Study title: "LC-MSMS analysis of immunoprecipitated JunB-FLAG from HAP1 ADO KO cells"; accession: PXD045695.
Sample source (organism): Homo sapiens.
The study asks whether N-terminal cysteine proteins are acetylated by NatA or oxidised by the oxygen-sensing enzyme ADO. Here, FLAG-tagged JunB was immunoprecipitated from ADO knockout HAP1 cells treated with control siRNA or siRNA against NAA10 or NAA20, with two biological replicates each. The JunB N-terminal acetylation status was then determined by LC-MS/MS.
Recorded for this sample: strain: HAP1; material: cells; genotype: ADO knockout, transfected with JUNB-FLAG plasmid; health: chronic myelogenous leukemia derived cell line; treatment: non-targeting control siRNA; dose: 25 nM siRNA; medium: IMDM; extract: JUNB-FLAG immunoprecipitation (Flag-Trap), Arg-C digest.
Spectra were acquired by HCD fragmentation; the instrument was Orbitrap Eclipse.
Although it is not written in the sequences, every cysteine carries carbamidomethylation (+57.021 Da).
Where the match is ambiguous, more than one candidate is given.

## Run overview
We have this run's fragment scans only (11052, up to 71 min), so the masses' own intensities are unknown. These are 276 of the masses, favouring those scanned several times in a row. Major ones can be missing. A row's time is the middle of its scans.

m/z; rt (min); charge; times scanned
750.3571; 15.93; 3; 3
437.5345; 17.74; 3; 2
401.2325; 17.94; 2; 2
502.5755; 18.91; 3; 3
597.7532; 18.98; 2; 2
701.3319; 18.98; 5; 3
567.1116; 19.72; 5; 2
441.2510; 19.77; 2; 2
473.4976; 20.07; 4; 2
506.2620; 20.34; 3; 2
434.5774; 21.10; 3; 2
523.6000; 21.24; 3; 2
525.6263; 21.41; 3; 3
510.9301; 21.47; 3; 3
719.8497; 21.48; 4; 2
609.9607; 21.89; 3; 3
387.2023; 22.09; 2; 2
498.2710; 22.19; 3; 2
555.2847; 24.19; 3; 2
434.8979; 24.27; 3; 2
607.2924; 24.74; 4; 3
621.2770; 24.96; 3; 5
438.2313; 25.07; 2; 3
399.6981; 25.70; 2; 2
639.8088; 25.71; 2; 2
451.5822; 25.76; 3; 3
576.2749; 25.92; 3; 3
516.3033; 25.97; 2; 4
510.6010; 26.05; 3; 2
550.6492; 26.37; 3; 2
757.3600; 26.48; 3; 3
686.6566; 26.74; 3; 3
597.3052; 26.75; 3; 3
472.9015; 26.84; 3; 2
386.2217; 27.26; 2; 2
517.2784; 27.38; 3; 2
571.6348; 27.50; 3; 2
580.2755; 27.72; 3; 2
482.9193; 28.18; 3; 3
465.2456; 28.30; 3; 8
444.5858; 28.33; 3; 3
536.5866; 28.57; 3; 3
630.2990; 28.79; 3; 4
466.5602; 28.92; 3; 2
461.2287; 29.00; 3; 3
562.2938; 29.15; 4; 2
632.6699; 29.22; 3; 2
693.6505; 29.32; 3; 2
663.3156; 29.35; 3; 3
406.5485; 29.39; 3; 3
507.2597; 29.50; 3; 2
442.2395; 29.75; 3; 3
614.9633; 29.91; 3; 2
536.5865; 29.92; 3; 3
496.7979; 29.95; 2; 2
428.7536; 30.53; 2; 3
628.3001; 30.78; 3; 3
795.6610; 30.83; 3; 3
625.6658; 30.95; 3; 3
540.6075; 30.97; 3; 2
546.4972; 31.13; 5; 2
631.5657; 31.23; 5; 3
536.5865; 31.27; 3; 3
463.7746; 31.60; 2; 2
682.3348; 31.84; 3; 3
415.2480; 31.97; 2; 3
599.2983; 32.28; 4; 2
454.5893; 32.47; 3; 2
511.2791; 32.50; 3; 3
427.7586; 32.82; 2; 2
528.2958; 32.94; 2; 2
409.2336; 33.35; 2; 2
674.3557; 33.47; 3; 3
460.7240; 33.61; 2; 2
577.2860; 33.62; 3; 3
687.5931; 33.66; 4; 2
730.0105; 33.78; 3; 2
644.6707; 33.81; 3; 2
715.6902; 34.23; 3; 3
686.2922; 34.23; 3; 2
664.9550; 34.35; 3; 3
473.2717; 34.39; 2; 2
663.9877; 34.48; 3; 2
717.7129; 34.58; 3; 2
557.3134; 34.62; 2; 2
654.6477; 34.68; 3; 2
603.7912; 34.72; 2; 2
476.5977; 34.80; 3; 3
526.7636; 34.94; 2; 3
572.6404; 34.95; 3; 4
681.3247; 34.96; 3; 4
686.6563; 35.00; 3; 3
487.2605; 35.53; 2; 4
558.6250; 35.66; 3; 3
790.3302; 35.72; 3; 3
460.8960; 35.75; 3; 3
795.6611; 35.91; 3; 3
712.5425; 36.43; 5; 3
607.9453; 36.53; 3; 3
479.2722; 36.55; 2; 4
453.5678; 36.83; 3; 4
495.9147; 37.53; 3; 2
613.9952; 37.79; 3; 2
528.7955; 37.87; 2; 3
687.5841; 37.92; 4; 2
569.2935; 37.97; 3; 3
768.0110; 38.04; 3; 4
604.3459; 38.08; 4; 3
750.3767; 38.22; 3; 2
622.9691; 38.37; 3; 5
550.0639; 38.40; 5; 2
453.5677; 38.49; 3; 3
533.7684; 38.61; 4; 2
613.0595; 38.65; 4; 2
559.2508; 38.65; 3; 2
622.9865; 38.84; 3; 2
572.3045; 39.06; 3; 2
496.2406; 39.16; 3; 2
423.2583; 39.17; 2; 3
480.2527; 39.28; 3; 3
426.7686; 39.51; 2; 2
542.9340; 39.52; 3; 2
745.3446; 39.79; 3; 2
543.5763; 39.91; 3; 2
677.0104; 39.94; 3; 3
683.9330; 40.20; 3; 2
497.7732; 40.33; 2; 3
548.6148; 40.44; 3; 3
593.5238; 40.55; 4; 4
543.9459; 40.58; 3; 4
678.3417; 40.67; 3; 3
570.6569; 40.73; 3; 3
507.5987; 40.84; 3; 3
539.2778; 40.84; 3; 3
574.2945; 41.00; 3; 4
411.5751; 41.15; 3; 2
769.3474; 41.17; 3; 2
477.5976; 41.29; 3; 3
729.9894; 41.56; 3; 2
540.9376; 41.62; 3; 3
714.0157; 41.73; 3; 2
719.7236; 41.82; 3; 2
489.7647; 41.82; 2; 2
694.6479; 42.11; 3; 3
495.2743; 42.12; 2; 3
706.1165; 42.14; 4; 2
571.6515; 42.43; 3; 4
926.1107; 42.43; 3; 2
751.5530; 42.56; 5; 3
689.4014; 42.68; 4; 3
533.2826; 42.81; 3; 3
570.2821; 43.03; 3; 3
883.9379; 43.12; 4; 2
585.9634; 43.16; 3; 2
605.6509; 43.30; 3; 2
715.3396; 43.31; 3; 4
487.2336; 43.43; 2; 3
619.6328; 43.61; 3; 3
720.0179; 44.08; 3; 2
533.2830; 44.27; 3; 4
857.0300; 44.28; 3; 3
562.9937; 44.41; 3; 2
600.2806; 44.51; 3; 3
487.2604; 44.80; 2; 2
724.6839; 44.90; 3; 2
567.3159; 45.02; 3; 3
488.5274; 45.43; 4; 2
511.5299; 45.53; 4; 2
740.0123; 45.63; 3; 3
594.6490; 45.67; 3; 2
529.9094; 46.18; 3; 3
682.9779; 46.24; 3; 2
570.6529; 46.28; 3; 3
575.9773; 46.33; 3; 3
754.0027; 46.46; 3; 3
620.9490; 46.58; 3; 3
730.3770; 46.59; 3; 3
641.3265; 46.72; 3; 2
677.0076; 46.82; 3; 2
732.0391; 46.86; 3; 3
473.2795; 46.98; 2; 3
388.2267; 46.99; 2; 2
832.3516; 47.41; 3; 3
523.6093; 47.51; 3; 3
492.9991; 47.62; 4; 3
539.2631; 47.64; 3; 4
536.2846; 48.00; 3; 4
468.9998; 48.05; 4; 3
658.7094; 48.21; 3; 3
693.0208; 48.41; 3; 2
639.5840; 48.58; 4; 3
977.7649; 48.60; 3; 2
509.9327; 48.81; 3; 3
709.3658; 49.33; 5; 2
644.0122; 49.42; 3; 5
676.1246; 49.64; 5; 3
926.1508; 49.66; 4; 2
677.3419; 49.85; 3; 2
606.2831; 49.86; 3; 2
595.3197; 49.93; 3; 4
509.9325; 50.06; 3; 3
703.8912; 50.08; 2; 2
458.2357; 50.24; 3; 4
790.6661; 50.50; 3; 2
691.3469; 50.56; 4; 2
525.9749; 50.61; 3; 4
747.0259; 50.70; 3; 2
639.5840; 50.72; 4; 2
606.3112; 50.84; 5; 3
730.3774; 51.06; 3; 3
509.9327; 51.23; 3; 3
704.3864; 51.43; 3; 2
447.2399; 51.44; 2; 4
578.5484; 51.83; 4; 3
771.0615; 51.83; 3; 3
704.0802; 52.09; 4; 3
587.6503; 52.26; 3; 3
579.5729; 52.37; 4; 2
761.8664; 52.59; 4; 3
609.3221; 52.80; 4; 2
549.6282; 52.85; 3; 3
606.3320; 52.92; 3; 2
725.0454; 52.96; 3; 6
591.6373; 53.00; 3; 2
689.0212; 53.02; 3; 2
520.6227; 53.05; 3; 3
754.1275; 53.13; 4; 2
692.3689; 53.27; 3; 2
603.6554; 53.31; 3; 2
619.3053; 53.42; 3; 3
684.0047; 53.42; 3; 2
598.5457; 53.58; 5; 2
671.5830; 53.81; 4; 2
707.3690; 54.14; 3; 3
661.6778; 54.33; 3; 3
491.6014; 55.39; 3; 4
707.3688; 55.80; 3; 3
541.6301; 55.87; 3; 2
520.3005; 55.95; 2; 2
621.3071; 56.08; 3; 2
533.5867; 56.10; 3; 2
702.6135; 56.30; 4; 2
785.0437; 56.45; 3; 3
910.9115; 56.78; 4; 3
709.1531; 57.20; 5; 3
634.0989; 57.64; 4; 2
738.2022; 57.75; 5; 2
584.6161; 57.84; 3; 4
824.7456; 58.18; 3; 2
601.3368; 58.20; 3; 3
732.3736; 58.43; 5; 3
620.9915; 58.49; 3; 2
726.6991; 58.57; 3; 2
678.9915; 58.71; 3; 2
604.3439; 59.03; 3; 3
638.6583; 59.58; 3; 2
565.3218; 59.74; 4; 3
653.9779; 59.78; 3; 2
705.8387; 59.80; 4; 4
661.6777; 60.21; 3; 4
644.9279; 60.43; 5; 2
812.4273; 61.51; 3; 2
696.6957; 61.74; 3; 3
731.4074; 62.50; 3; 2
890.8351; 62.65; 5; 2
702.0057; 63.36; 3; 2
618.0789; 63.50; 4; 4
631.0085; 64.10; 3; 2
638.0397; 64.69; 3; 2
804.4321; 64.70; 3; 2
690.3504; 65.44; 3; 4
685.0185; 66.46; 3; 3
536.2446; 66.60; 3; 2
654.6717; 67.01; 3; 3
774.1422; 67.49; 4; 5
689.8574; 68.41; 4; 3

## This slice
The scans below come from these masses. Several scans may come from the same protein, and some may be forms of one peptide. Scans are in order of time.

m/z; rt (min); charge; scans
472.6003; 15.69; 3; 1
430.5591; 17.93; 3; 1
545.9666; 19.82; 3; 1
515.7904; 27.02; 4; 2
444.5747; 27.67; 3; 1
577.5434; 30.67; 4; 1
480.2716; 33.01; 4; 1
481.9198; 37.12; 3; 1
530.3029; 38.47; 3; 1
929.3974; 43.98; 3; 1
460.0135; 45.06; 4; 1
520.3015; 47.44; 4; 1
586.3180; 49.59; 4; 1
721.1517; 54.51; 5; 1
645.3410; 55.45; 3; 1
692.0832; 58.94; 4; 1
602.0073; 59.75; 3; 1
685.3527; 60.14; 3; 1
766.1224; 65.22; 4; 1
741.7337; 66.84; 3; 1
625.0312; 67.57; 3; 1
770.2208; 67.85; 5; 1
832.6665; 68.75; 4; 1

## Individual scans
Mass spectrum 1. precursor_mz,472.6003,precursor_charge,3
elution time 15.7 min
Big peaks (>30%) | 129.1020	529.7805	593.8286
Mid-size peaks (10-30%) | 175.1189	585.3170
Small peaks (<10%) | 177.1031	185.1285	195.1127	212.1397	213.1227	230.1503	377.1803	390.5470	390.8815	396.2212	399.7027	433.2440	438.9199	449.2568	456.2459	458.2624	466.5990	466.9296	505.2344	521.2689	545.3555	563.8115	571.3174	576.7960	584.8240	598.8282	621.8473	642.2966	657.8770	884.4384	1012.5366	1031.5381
Interpreted peaks:
ion	m/z
y1 +R	175.12
y3 +SD	377.18
y4 +Q	505.23
y5 +H	642.30
y6++ +R	399.70
y7++ +I	456.25
y8++ +F	529.78
y9++ +K	593.83
y9+++	396.22
y10++ +K	657.88
y10+++	438.92
b2 +TK	230.15
y8-NH3++	521.27
y9-H2O++	584.82
y9-NH3++	585.32
b2-H2O	212.14
b2-NH3	213.12
prec-H2O+++	466.60
prec-NH3+++	466.93
int. KFIR	545.36
Suggested sequence: TKKFIRHQSDR, probability 0.99
Protein: Large ribosomal subunit protein eL32 (RPL32, P62910)

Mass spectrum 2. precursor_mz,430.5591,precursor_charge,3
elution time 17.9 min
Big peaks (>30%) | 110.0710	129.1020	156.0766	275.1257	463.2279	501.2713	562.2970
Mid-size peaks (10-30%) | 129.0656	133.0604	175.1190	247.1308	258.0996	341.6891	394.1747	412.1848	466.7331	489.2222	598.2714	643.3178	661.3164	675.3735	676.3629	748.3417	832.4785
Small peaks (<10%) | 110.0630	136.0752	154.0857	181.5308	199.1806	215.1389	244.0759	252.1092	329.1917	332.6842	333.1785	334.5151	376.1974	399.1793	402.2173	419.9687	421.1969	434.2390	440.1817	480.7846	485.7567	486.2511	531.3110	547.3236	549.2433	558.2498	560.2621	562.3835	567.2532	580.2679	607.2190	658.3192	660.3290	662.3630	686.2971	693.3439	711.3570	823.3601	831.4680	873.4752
Interpreted peaks:
ion	m/z
y1 +R	175.12
y3 +NS	376.20
y4 +S	463.23
y5 +V	562.30
y6 +I	675.37
y8 +PT	873.48
y6-H2O++	329.19
b3-H2O	399.18
b5-NH3	598.27
b6-NH3	711.36
Suggested sequence: QCKPTIVSNSR, probability 0.99
Protein: RNA polymerase-associated protein RTF1 homolog (RTF1, Q92541)

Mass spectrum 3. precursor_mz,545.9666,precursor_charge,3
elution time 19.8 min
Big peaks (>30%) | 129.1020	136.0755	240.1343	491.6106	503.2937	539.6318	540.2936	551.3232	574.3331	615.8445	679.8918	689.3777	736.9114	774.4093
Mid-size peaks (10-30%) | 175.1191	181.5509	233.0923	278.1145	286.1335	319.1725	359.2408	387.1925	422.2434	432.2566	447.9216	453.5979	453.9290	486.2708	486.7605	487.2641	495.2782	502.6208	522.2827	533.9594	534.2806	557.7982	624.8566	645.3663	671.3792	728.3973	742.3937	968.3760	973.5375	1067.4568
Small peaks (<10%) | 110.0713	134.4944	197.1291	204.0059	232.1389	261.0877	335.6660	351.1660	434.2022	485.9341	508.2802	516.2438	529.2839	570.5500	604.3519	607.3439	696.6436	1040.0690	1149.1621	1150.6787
Interpreted peaks:
ion	m/z
y1 +R	175.12
y3 +AL	359.24
y9++	551.32
y10++ +E	615.84
y11++ +K	679.89
y11+++	453.60
y12++ +N	736.91
y12+++	491.61
b2 +YN	278.11
y8-NH3++	486.27
y11-NH3++	671.38
y12-NH3++	728.40
b2-NH3	261.09
prec-NH3+++	540.29
immonium Y	136.08
y11+++ iso1	453.93
Suggested sequence: YNKELTKERDALR, probability 0.90
Protein: Golgin subfamily A member 2 (GOLGA2, Q08379)

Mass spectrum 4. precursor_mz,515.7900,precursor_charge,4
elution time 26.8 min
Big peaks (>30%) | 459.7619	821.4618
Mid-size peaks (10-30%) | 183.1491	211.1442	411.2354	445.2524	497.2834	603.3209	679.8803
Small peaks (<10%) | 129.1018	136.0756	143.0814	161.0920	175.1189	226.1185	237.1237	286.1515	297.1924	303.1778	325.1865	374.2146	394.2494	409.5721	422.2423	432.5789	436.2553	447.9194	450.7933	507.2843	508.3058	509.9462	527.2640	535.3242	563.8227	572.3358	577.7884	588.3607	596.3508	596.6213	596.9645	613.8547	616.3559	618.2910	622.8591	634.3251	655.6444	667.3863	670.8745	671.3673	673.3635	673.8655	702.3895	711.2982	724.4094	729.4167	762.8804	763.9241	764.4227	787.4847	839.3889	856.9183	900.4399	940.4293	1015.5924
Interpreted peaks:
ion	m/z
y1 +R	175.12
y2 +Q	303.18
y3 +A	374.21
y4 +A	445.25
y6 +SA	603.32
y7 +V	702.39
b2++ +KK	129.10
b6++	394.25
b7++ +L	450.79
b8++ +D	508.31
b9++ +Q	572.34
b10++ +T	622.86
b11++ +N	679.88
b12++ +V	729.42
y2-NH3	286.15
b9-NH3++	563.82
b10-H2O++	613.85
b11-H2O++	670.87
b11-NH3++	671.37
b13-H2O++	763.92
b13-NH3++	764.42
Suggested sequence: KKRNFILDQTNVSAAAQR, probability 0.99
Protein: Heterogeneous nuclear ribonucleoprotein U (HNRNPU, Q00839)
Likely co-fragmented peptide: LPPGAVPPGAR (2+), giving b2 211.14, b5 436.26, y5 497.28, b6 535.32, y6 596.35, y7 667.39, y8 724.41, y9 821.46

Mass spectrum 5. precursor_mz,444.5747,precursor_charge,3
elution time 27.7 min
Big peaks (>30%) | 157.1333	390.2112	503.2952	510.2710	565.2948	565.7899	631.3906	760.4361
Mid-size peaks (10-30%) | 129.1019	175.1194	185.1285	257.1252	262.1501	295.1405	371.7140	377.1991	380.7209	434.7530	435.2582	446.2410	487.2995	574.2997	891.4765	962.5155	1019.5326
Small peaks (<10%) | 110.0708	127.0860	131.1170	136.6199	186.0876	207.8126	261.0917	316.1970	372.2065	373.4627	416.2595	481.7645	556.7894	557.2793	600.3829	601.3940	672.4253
Interpreted peaks:
ion	m/z
y1 +R	175.12
y2 +S	262.15
y3 +Q	390.21
y4 +L	503.30
y5 +K	631.39
y5++	316.20
y6 +E	760.44
y6++	380.72
y7 +M	891.48
y7++	446.24
y8 +A	962.52
y8++	481.76
y9 +G	1019.53
y9++	510.27
y10++ +Q	574.30
b2 +AL	185.13
y6-H2O++	371.71
y6-NH3++	372.21
y10-H2O++	565.29
y10-NH3++	565.79
a2	157.13
int. QG	186.09
int. QGA	257.13
int. ME	261.09
Suggested sequence: ALQGAMEKLQSR, probability 0.99
Protein: Golgin subfamily A member 2 (GOLGA2, Q08379)

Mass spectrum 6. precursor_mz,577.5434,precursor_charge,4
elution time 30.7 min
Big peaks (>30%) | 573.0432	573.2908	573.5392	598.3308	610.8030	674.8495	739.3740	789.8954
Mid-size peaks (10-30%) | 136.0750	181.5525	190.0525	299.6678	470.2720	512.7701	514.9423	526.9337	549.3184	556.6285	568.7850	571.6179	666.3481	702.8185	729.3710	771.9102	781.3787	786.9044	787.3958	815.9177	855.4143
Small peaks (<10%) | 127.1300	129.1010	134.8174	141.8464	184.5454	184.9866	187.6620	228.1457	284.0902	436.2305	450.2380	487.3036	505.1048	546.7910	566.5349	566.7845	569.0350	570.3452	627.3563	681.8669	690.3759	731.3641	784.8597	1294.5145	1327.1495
Interpreted peaks:
ion	m/z
y3 +FNR	436.23
y4 +L	549.32
y9++	610.80
y10++ +K	674.85
y10+++	450.24
y11++ +E	739.37
y12++ +T	789.90
y12+++	526.93
y13++ +M	855.41
b2 +AR	228.15
b4 +LE	470.27
b5 +Q	598.33
b5++	299.67
b6 +M	729.37
y12-NH3++	781.38
prec-H2O++++	573.04
prec-NH3++++	573.29
prec-NH3++++ iso1	573.54
Suggested sequence: ARLEQMTEKEREQELFNR, probability 0.99
Protein: RNA polymerase-associated protein RTF1 homolog (RTF1, Q92541)

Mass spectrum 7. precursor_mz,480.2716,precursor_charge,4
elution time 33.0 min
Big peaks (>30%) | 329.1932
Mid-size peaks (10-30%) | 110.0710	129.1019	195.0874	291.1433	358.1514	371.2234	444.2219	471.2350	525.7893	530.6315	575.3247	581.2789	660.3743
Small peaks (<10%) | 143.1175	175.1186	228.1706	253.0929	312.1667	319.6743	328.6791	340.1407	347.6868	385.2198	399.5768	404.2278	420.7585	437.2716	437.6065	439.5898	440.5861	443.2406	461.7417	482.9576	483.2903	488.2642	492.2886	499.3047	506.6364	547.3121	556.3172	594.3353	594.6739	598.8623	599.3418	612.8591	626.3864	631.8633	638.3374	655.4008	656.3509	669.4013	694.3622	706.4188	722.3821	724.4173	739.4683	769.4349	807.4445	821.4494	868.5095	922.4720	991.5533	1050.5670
Interpreted peaks:
ion	m/z
y1 +R	175.12
y3 +PG	329.19
y4 +D	444.22
y5 +H	581.28
y5++	291.14
y6 +I	694.36
y6++	347.69
y7 +I	807.44
y7++	404.23
y8 +D	922.47
y8++	461.74
y9 +K	1050.57
y9++	525.79
y10++ +V	575.32
y11++ +I	631.86
y12++ +G	660.37
y12+++	440.59
y13++ +K	724.42
y16+++ +GYI	594.34
b2 +HG	195.09
b3 +Y	358.15
b4 +I	471.24
b6 +KG	656.35
b6++	328.68
b7 +I	769.43
b7++	385.22
b8 +V	868.51
b10++ +KD	556.32
b11++ +I	612.86
b12++ +I	669.40
b13+++ +H	492.29
b14+++ +D	530.63
y3-NH3	312.17
b3-H2O	340.14
b6-H2O	638.34
b6-H2O++	319.67
b10-H2O++	547.31
a4	443.24
int. VK	228.17
int. HD	253.09
immonium H	110.07
y16+++ iso1	594.67
Suggested sequence: HGYIKGIVKDIIHDPGR, probability 0.99
Protein: Large ribosomal subunit protein uL2 (RPL8, P62917)

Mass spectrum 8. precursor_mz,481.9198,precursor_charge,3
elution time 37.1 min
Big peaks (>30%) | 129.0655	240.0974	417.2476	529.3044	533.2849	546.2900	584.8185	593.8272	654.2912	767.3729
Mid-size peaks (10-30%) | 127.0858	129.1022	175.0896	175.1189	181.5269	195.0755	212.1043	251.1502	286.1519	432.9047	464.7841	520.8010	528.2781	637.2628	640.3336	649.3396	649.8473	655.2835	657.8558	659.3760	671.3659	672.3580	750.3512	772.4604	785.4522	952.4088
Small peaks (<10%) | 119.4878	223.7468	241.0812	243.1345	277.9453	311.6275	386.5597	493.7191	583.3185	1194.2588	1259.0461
Interpreted peaks:
ion	m/z
y1 +R	175.12
y3 +LE	417.25
y4 +E	546.29
y5 +L	659.38
y6 +L	772.46
y7++ +R	464.78
y8++ +E	529.30
y9++ +E	593.83
y10++ +Q	657.86
y2-H2O	286.15
y4-H2O	528.28
y9-H2O++	584.82
y10-NH3++	649.34
b2-H2O	240.10
b2-NH3	241.08
b5-H2O	654.29
b6-H2O	767.37
int. LE	243.13
y10-NH3++ iso1	649.85
Suggested sequence: EQEERLLELER, probability 0.99
Protein: Golgin subfamily A member 2 (GOLGA2, Q08379)

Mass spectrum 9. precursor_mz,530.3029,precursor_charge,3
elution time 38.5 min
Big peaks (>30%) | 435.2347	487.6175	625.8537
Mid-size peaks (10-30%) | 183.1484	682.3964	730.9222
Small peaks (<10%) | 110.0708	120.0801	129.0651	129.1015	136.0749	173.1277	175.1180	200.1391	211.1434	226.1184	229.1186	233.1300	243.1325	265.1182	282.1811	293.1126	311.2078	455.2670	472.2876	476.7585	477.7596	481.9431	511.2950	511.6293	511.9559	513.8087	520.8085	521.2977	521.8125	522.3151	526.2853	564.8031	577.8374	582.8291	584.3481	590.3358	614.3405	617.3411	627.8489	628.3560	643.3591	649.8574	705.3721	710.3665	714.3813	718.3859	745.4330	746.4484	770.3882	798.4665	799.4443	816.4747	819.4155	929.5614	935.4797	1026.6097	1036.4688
Interpreted peaks:
ion	m/z
y1 +R	175.12
y3 +PY	435.23
y7++	476.76
y8++ +V	526.29
y9++ +K	590.34
y10++ +A	625.85
y11++ +L	682.40
y11+++	455.27
y12++ +P	730.92
y12+++	487.62
y13+++ +A	511.30
b2 +GA	129.07
b3 +P	226.12
b11++	577.84
y7-NH3	935.48
y10-NH3++	617.34
int. PL-CO	183.15
int. AK	200.14
int. PL	211.14
int. APL	282.18
immonium F	120.08
immonium Y	136.07
y13+++ iso1	511.63
Suggested sequence: GAPLAKVVFRDPYR, probability 0.99
Protein: Large ribosomal subunit protein uL2 (RPL8, P62917)

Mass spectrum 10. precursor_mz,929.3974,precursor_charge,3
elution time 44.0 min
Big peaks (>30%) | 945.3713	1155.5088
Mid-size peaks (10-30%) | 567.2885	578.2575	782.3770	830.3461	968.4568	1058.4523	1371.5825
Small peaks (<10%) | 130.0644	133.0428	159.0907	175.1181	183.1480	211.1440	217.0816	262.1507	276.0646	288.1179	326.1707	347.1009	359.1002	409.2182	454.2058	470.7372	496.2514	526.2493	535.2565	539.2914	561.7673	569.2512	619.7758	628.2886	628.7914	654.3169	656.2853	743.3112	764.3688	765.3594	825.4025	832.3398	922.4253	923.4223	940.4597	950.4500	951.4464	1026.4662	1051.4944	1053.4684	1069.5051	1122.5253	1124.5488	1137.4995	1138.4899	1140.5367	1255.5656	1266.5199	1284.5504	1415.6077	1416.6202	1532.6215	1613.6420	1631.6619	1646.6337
Interpreted peaks:
ion	m/z
y1 +R	175.12
y2 +S	262.15
y3 +F	409.22
y4 +S	496.25
y5 +C	656.29
y6 +S	743.31
y7 +S	830.35
y8 +D	945.37
y9 +L	1058.45
y10 +P	1155.51
y10++	578.26
y11 +E	1284.55
y12 +S	1371.58
y14 +DC	1646.63
b4	454.21
b5 +I	567.29
b6 +S	654.32
b7 +Q	782.38
b8 +W	968.46
b9 +T	1069.51
b9++	535.26
b10 +A	1140.54
b11 +D	1255.57
b11++	628.29
b12 +C	1415.61
b14 +SE	1631.66
y10-H2O	1137.50
y10-NH3	1138.49
y10-H2O++	569.25
b7-H2O	764.37
b7-NH3	765.36
b8-H2O	950.45
b9-H2O	1051.49
b9-H2O++	526.25
b10-H2O	1122.53
b10-H2O++	561.77
b11-NH3++	619.78
a5	539.29
a8	940.46
int. PL-CO	183.15
int. PL	211.14
int. SE	217.08
int. DC	276.06
int. TAD	288.12
int. PLD	326.17
int. ADC	347.10
immonium C(cam)	133.04
immonium W	159.09
b11++ iso1	628.79
b8-H2O iso1	951.45
b12 iso1	1416.62
Suggested sequence: TQSHISQWTADCSEPLDSSCSFSR, probability 0.99
Protein: CBP80/20-dependent translation initiation factor (CTIF, O43310)

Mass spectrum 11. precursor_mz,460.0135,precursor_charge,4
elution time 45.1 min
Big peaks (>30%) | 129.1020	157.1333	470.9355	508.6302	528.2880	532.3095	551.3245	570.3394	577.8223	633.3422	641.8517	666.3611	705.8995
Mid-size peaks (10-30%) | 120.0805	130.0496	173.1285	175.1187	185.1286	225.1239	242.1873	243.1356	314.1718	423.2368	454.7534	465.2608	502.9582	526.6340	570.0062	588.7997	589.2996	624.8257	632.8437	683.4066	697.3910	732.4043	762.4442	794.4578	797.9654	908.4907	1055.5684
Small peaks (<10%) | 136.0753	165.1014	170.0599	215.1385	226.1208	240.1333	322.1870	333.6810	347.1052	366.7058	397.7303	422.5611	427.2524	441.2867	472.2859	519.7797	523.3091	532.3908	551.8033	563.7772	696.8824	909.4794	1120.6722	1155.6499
Interpreted peaks: none
Suggested sequence: unassigned

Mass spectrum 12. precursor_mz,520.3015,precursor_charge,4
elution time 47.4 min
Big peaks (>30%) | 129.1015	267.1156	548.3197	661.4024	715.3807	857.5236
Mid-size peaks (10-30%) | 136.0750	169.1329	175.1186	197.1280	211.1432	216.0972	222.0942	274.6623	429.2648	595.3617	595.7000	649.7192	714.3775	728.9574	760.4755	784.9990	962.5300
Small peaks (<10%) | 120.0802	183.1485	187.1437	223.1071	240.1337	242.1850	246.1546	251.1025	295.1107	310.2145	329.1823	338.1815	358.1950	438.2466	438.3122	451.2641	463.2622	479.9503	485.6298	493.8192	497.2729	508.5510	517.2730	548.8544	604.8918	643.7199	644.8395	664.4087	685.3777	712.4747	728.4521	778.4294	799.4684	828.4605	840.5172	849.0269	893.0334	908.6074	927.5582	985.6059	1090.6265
Interpreted peaks:
ion	m/z
y1 +R	175.12
y2 +Y	338.18
y3 +L	451.26
y4 +P	548.32
y4++	274.66
y5 +L	661.40
y6 +V	760.48
y7 +P	857.52
y7++	429.26
y11++	664.41
y12++ +K	728.45
y13++ +L	785.00
y14++ +Q	849.03
y15+++ +S	595.36
y16+++ +Y	649.72
b2 +MY	295.11
y14-NH3++	840.52
a2	267.12
int. PV-CO	169.13
int. LP-CO	183.15
int. PV	197.13
int. LP	211.14
int. SQ	216.10
int. YS-CO	223.11
int. LK	242.19
int. YS	251.10
int. PVL	310.21
int. SQL	329.18
immonium Y	136.08
y15+++ iso1	595.70
y12++ iso1	728.96
Suggested sequence: MYSQLKTLQKPVLPLYR, probability 0.99
Protein: Dynamin-binding protein (DNMBP, Q6XZF7)

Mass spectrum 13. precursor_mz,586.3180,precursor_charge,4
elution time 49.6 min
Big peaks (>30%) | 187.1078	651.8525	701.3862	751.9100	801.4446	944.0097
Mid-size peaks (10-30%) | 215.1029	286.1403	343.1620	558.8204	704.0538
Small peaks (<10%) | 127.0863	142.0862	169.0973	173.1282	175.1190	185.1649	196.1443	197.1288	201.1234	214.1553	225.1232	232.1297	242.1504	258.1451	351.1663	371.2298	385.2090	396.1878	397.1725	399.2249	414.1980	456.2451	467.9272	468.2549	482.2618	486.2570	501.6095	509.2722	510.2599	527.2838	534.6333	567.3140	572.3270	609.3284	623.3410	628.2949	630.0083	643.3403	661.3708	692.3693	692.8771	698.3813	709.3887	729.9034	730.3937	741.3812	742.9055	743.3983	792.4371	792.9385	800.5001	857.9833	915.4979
Interpreted peaks:
ion	m/z
y1 +R	175.12
y7	800.50
y9++ +CR	558.82
y10++ +E	623.34
y11++ +G	651.85
y12++ +V	701.39
y12+++	467.93
y13++ +T	751.91
y13+++	501.61
y14++ +V	801.44
y14+++	534.63
y15++ +I	857.98
y15+++	572.33
y16++ +D	915.50
y17++ +G	944.01
b2 +DV	215.10
b3 +Q	343.16
b4 +I	456.25
b6 +GD	628.29
b7 +I	741.38
y11-NH3++	643.34
y12-NH3++	692.88
y13-H2O++	742.91
y13-NH3++	743.40
y14-H2O++	792.44
y14-NH3++	792.94
a2	187.11
int. VT-CO	173.13
int. VT	201.12
int. QI-CO	214.16
int. QI	242.15
int. TVG	258.15
int. IGD	286.14
int. GDIV	385.21
int. IGDI	399.22
int. QIGD	414.20
Suggested sequence: DVQIGDIVTVGECRPLSKTVR, probability 0.99
Protein: Small ribosomal subunit protein uS17 (RPS11, P62280)

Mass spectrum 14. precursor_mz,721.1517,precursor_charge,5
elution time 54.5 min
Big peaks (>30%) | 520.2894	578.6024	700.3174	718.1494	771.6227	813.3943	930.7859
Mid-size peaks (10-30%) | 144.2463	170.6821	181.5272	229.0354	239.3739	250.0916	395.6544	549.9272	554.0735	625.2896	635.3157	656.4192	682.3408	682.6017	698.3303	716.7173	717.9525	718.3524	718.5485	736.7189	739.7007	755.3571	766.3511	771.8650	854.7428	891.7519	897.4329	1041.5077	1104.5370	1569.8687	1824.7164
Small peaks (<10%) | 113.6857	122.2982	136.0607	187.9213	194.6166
Interpreted peaks:
ion	m/z
y4	520.29
y5 +D	635.32
y6 +M	766.35
y11++	698.33
y12++ +N	755.36
y14+++ +SH	578.60
y19+++	739.70
y23+++	897.43
b5	700.32
b6 +I	813.39
b8 +VE	1041.51
Suggested sequence: NREWNIVESEKALVAESHNMKNQQMDPFTR, probability 0.90
Protein: RNA polymerase-associated protein RTF1 homolog (RTF1, Q92541)

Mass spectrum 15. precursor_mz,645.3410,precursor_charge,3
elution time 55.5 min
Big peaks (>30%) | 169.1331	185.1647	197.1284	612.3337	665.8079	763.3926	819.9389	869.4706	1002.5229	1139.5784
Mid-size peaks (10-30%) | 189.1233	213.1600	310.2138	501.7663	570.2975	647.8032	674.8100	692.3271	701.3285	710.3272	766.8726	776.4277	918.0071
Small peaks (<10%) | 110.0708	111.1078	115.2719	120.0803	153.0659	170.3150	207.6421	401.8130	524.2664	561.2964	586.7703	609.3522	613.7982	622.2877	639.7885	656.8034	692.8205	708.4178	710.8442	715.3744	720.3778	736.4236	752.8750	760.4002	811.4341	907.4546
Interpreted peaks: none
Suggested sequence: unassigned

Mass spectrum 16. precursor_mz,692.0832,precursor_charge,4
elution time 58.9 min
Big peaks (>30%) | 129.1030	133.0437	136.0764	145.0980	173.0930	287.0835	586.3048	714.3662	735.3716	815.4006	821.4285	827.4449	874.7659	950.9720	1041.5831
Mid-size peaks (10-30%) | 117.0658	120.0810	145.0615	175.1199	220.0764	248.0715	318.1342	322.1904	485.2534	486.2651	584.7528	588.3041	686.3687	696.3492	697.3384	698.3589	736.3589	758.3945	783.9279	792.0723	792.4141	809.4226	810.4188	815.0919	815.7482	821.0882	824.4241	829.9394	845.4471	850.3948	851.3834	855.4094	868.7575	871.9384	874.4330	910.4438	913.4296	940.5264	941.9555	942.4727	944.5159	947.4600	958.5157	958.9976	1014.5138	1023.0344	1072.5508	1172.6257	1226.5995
Interpreted peaks:
ion	m/z
y1 +R	175.12
y2 +F	322.19
y3 +Y	485.25
y4 +T	586.30
y5 +Q	714.37
y6 +L	827.44
y7 +I	940.53
y8 +T	1041.58
y9 +M	1172.63
y13++	829.94
y15++ +KE	958.52
y16++ +E	1023.03
y17++ +V	1072.55
y18+++ +E	758.39
y19+++ +T	792.07
y20+++ +S	821.09
y21+++ +C	874.43
b2 +GS	145.06
b21+++	815.40
y5-H2O	696.35
y5-NH3	697.34
y6-H2O	809.42
y6-NH3	810.42
y13-NH3++	821.43
y16-NH3++	1014.51
b3-H2O	287.08
a2	117.07
int. SC-CO	220.08
int. SC	248.07
int. STE	318.13
immonium F	120.08
immonium C(cam)	133.04
immonium Y	136.08
y21+++ iso1	874.77
Suggested sequence: GSCSTEVEKETQEKMTILQTYFR, probability 0.99
Protein: V-type proton ATPase subunit G 1 (ATP6V1G1, O75348)

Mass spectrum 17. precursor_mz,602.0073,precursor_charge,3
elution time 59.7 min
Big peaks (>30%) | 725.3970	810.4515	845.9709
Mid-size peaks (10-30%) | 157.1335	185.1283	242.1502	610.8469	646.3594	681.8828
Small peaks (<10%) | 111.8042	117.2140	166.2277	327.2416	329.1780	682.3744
Interpreted peaks:
ion	m/z
y11++	610.85
y12++ +A	646.36
y13++ +A	681.88
y14++ +S	725.40
y16++ +GL	810.45
y17++ +A	845.97
b2 +LA	185.13
b3 +G	242.15
a2	157.13
Suggested sequence: LAGLSAALLRTDSFVGGR, probability 0.90
Protein: Succinate-semialdehyde dehydrogenase, mitochondrial (ALDH5A1, P51649)

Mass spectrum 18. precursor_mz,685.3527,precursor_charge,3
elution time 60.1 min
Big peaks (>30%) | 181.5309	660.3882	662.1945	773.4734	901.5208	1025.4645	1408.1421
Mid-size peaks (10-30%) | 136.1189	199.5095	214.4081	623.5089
Interpreted peaks:
ion	m/z
y5	660.39
y6 +I	773.47
y7 +Q	901.52
b10	1025.46
Suggested sequence: EGSPRDNPTAQQIMQLLR, probability 0.60
Protein: Golgin subfamily A member 2 (GOLGA2, Q08379), if the peptide is right

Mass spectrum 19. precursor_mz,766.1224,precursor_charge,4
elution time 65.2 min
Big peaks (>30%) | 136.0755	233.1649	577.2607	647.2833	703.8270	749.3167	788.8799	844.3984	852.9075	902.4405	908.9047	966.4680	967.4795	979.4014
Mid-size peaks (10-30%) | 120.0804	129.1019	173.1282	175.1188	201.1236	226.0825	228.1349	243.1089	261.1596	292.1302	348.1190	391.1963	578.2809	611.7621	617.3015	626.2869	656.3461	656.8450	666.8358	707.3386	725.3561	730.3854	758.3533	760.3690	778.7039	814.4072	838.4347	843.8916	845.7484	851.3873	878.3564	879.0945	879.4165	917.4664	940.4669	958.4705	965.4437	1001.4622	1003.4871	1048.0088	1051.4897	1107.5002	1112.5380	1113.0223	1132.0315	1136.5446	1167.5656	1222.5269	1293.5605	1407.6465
Interpreted peaks:
ion	m/z
y1 +R	175.12
y3 +SE	391.20
y5 +GE	577.26
y7 +GD	749.32
y8 +E	878.36
y9 +T	979.40
y10 +K	1107.50
y11 +D	1222.53
y11++	611.76
y12 +A	1293.56
y12++	647.28
y13++ +L	703.83
y14++ +L	760.37
y15++ +G	788.88
y16++ +Q	852.91
y17++ +V	902.44
y18++ +Q	966.47
y19++ +Y	1048.01
y20++ +E	1112.54
b2 +FI	261.16
b5 +DSY	626.29
b6 +V	725.36
b7 +L	838.43
b8 +E	967.48
y16-H2O++	843.89
y16-NH3++	844.40
b6-H2O	707.34
a2	233.16
int. QV	228.13
int. YQ	292.13
immonium F	120.08
immonium Y	136.08
Suggested sequence: FIDSYVLEYQVQGLLADKTEGDGESER, probability 0.99
Protein: CBP80/20-dependent translation initiation factor (CTIF, O43310)

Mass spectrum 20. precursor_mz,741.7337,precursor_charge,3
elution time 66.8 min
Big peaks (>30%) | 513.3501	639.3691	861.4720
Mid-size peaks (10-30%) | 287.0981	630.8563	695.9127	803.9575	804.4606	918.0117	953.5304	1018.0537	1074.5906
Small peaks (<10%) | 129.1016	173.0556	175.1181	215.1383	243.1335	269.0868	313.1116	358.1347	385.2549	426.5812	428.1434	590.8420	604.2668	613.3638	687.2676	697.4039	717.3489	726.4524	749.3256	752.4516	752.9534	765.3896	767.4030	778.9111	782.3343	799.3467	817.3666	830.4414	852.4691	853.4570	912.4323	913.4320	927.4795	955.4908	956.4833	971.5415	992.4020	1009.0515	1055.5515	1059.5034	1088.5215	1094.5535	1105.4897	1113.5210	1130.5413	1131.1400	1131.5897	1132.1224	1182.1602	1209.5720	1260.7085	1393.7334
Interpreted peaks:
ion	m/z
y1 +R	175.12
y5	604.27
y6 +L	717.35
y7 +I	830.44
y9 +EE	1088.52
y17++	955.49
y19++ +SL	1055.55
Suggested sequence: LSLGPLSPEKLEEILDEANR, probability 0.90
Protein: Proline/serine-rich coiled-coil protein 1 (PSRC1, Q6PGN9)

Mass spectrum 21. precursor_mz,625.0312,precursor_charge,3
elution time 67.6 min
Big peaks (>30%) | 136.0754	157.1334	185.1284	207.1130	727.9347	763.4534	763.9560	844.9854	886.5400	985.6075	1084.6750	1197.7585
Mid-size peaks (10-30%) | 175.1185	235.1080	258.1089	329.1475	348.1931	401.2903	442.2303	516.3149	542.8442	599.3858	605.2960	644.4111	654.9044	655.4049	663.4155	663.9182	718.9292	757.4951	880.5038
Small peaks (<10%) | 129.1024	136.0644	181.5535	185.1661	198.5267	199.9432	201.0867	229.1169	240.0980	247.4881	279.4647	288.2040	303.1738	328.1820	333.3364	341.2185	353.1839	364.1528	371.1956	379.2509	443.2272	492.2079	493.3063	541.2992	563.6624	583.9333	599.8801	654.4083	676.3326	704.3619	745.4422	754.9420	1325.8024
Interpreted peaks:
ion	m/z
y1 +R	175.12
y2 +I	288.20
y3 +I	401.29
y4 +D	516.31
y5 +K	644.41
y6 +L	757.50
y6++	379.25
y7 +E	886.54
y8 +V	985.61
y8++	493.31
y9 +V	1084.68
y9++	542.84
y10 +L	1197.76
y10++	599.39
y11++ +Q	663.42
y12++ +E	727.93
y13++ +A	763.45
y14++ +Y	844.99
y14+++	563.66
y15++ +A	880.50
b2 +LA	185.13
b3 +Y	348.19
b6 +AEQ	676.33
y11-H2O++	654.41
y11-NH3++	654.90
y12-H2O++	718.93
y13-NH3++	754.94
a2	157.13
int. AE	201.09
int. AY-CO	207.11
int. VE	229.12
int. AY	235.11
int. EQ-H2O	240.10
int. EQ	258.11
int. AEQ	329.15
int. QLV	341.22
int. EQL-H2O	353.18
int. YAE	364.15
int. EQL	371.20
int. AEQL	442.23
int. YAEQ	492.21
immonium Y	136.08
y11-NH3++ iso1	655.40
y11++ iso1	663.92
y13++ iso1	763.96
Suggested sequence: LAYAEQLVVELKDIIR, probability 0.99
Protein: Golgin subfamily B member 1 (GOLGB1, Q14789)

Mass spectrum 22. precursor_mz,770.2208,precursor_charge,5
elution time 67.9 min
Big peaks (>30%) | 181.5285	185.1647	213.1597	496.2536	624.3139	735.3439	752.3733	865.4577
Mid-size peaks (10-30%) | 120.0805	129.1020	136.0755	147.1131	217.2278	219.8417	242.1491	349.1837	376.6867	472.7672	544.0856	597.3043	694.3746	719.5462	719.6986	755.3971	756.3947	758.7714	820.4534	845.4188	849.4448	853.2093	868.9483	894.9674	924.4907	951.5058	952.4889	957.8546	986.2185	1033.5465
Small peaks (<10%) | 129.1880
Interpreted peaks:
ion	m/z
y3 +SSR	349.18
y4 +F	496.25
y5 +Q	624.31
y6 +Q	752.37
y6++	376.69
y7 +L	865.46
b2 +VL	213.16
y6-NH3	735.34
b14-NH3++	755.40
a2	185.16
int. QL	242.15
immonium F	120.08
Suggested sequence: VLVTEKAGMQLNLEELQKKLEMTELLLQQFSSR, probability 0.60
Protein: Golgin subfamily A member 2 (GOLGA2, Q08379), if the peptide is right

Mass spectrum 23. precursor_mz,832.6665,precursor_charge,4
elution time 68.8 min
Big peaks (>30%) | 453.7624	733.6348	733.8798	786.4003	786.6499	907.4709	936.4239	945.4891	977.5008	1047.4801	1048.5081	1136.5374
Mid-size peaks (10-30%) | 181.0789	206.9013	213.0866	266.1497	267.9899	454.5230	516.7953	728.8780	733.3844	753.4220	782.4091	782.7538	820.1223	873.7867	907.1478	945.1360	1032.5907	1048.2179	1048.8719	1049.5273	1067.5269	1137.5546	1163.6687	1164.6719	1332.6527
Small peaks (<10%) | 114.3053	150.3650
Interpreted peaks: none
Suggested sequence: not identified

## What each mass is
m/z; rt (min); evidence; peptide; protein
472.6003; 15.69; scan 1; TKKFIRHQSDR; RPL32
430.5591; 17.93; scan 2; QCKPTIVSNSR; RTF1
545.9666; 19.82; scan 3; YNKELTKERDALR; GOLGA2
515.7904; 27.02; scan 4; KKRNFILDQTNVSAAAQR; HNRNPU
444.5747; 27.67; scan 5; ALQGAMEKLQSR; GOLGA2
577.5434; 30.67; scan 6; ARLEQMTEKEREQELFNR; RTF1
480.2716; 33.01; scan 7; HGYIKGIVKDIIHDPGR; RPL8
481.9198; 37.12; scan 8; EQEERLLELER; GOLGA2
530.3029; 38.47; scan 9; GAPLAKVVFRDPYR; RPL8
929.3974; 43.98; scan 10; TQSHISQWTADCSEPLDSSCSFSR; CTIF
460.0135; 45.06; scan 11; not assigned; -
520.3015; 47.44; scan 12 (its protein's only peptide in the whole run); MYSQLKTLQKPVLPLYR; DNMBP (rests on one peptide)
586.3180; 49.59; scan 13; DVQIGDIVTVGECRPLSKTVR; RPS11
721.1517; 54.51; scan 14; NREWNIVESEKALVAESHNMKNQQMDPFTR; RTF1
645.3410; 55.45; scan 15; not assigned; -
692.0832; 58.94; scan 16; GSCSTEVEKETQEKMTILQTYFR; ATP6V1G1
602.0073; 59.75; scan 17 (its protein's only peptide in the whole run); LAGLSAALLRTDSFVGGR; ALDH5A1 (rests on one peptide)
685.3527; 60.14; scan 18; EGSPRDNPTAQQIMQLLR (uncertain); GOLGA2, if the peptide is right
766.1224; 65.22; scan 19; FIDSYVLEYQVQGLLADKTEGDGESER; CTIF
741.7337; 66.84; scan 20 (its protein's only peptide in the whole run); LSLGPLSPEKLEEILDEANR; PSRC1 (rests on one peptide)
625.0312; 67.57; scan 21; LAYAEQLVVELKDIIR; GOLGB1
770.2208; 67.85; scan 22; VLVTEKAGMQLNLEELQKKLEMTELLLQQFSSR (uncertain); GOLGA2, if the peptide is right
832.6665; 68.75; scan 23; not assigned; -

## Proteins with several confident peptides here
- Scans 2, 6 and 14: 3 peptides of RNA polymerase-associated protein RTF1 homolog (RTF1, Q92541). These scans cover residues 194-211, 567-596 and 598-608 of its 710 residues.
- Scans 3, 5 and 8: 3 peptides of Golgin subfamily A member 2 (GOLGA2, Q08379). These scans cover residues 285-297, 499-509 and 800-811 of its 1002 residues. Scans 18 and 22 may belong here too.
- Scans 7 and 9: 2 peptides of Large ribosomal subunit protein uL2 (RPL8, P62917). These scans cover residues 38-68 of its 257 residues.
- Scans 10 and 19: 2 peptides of CBP80/20-dependent translation initiation factor (CTIF, O43310). These scans cover residues 27-77 of its 598 residues.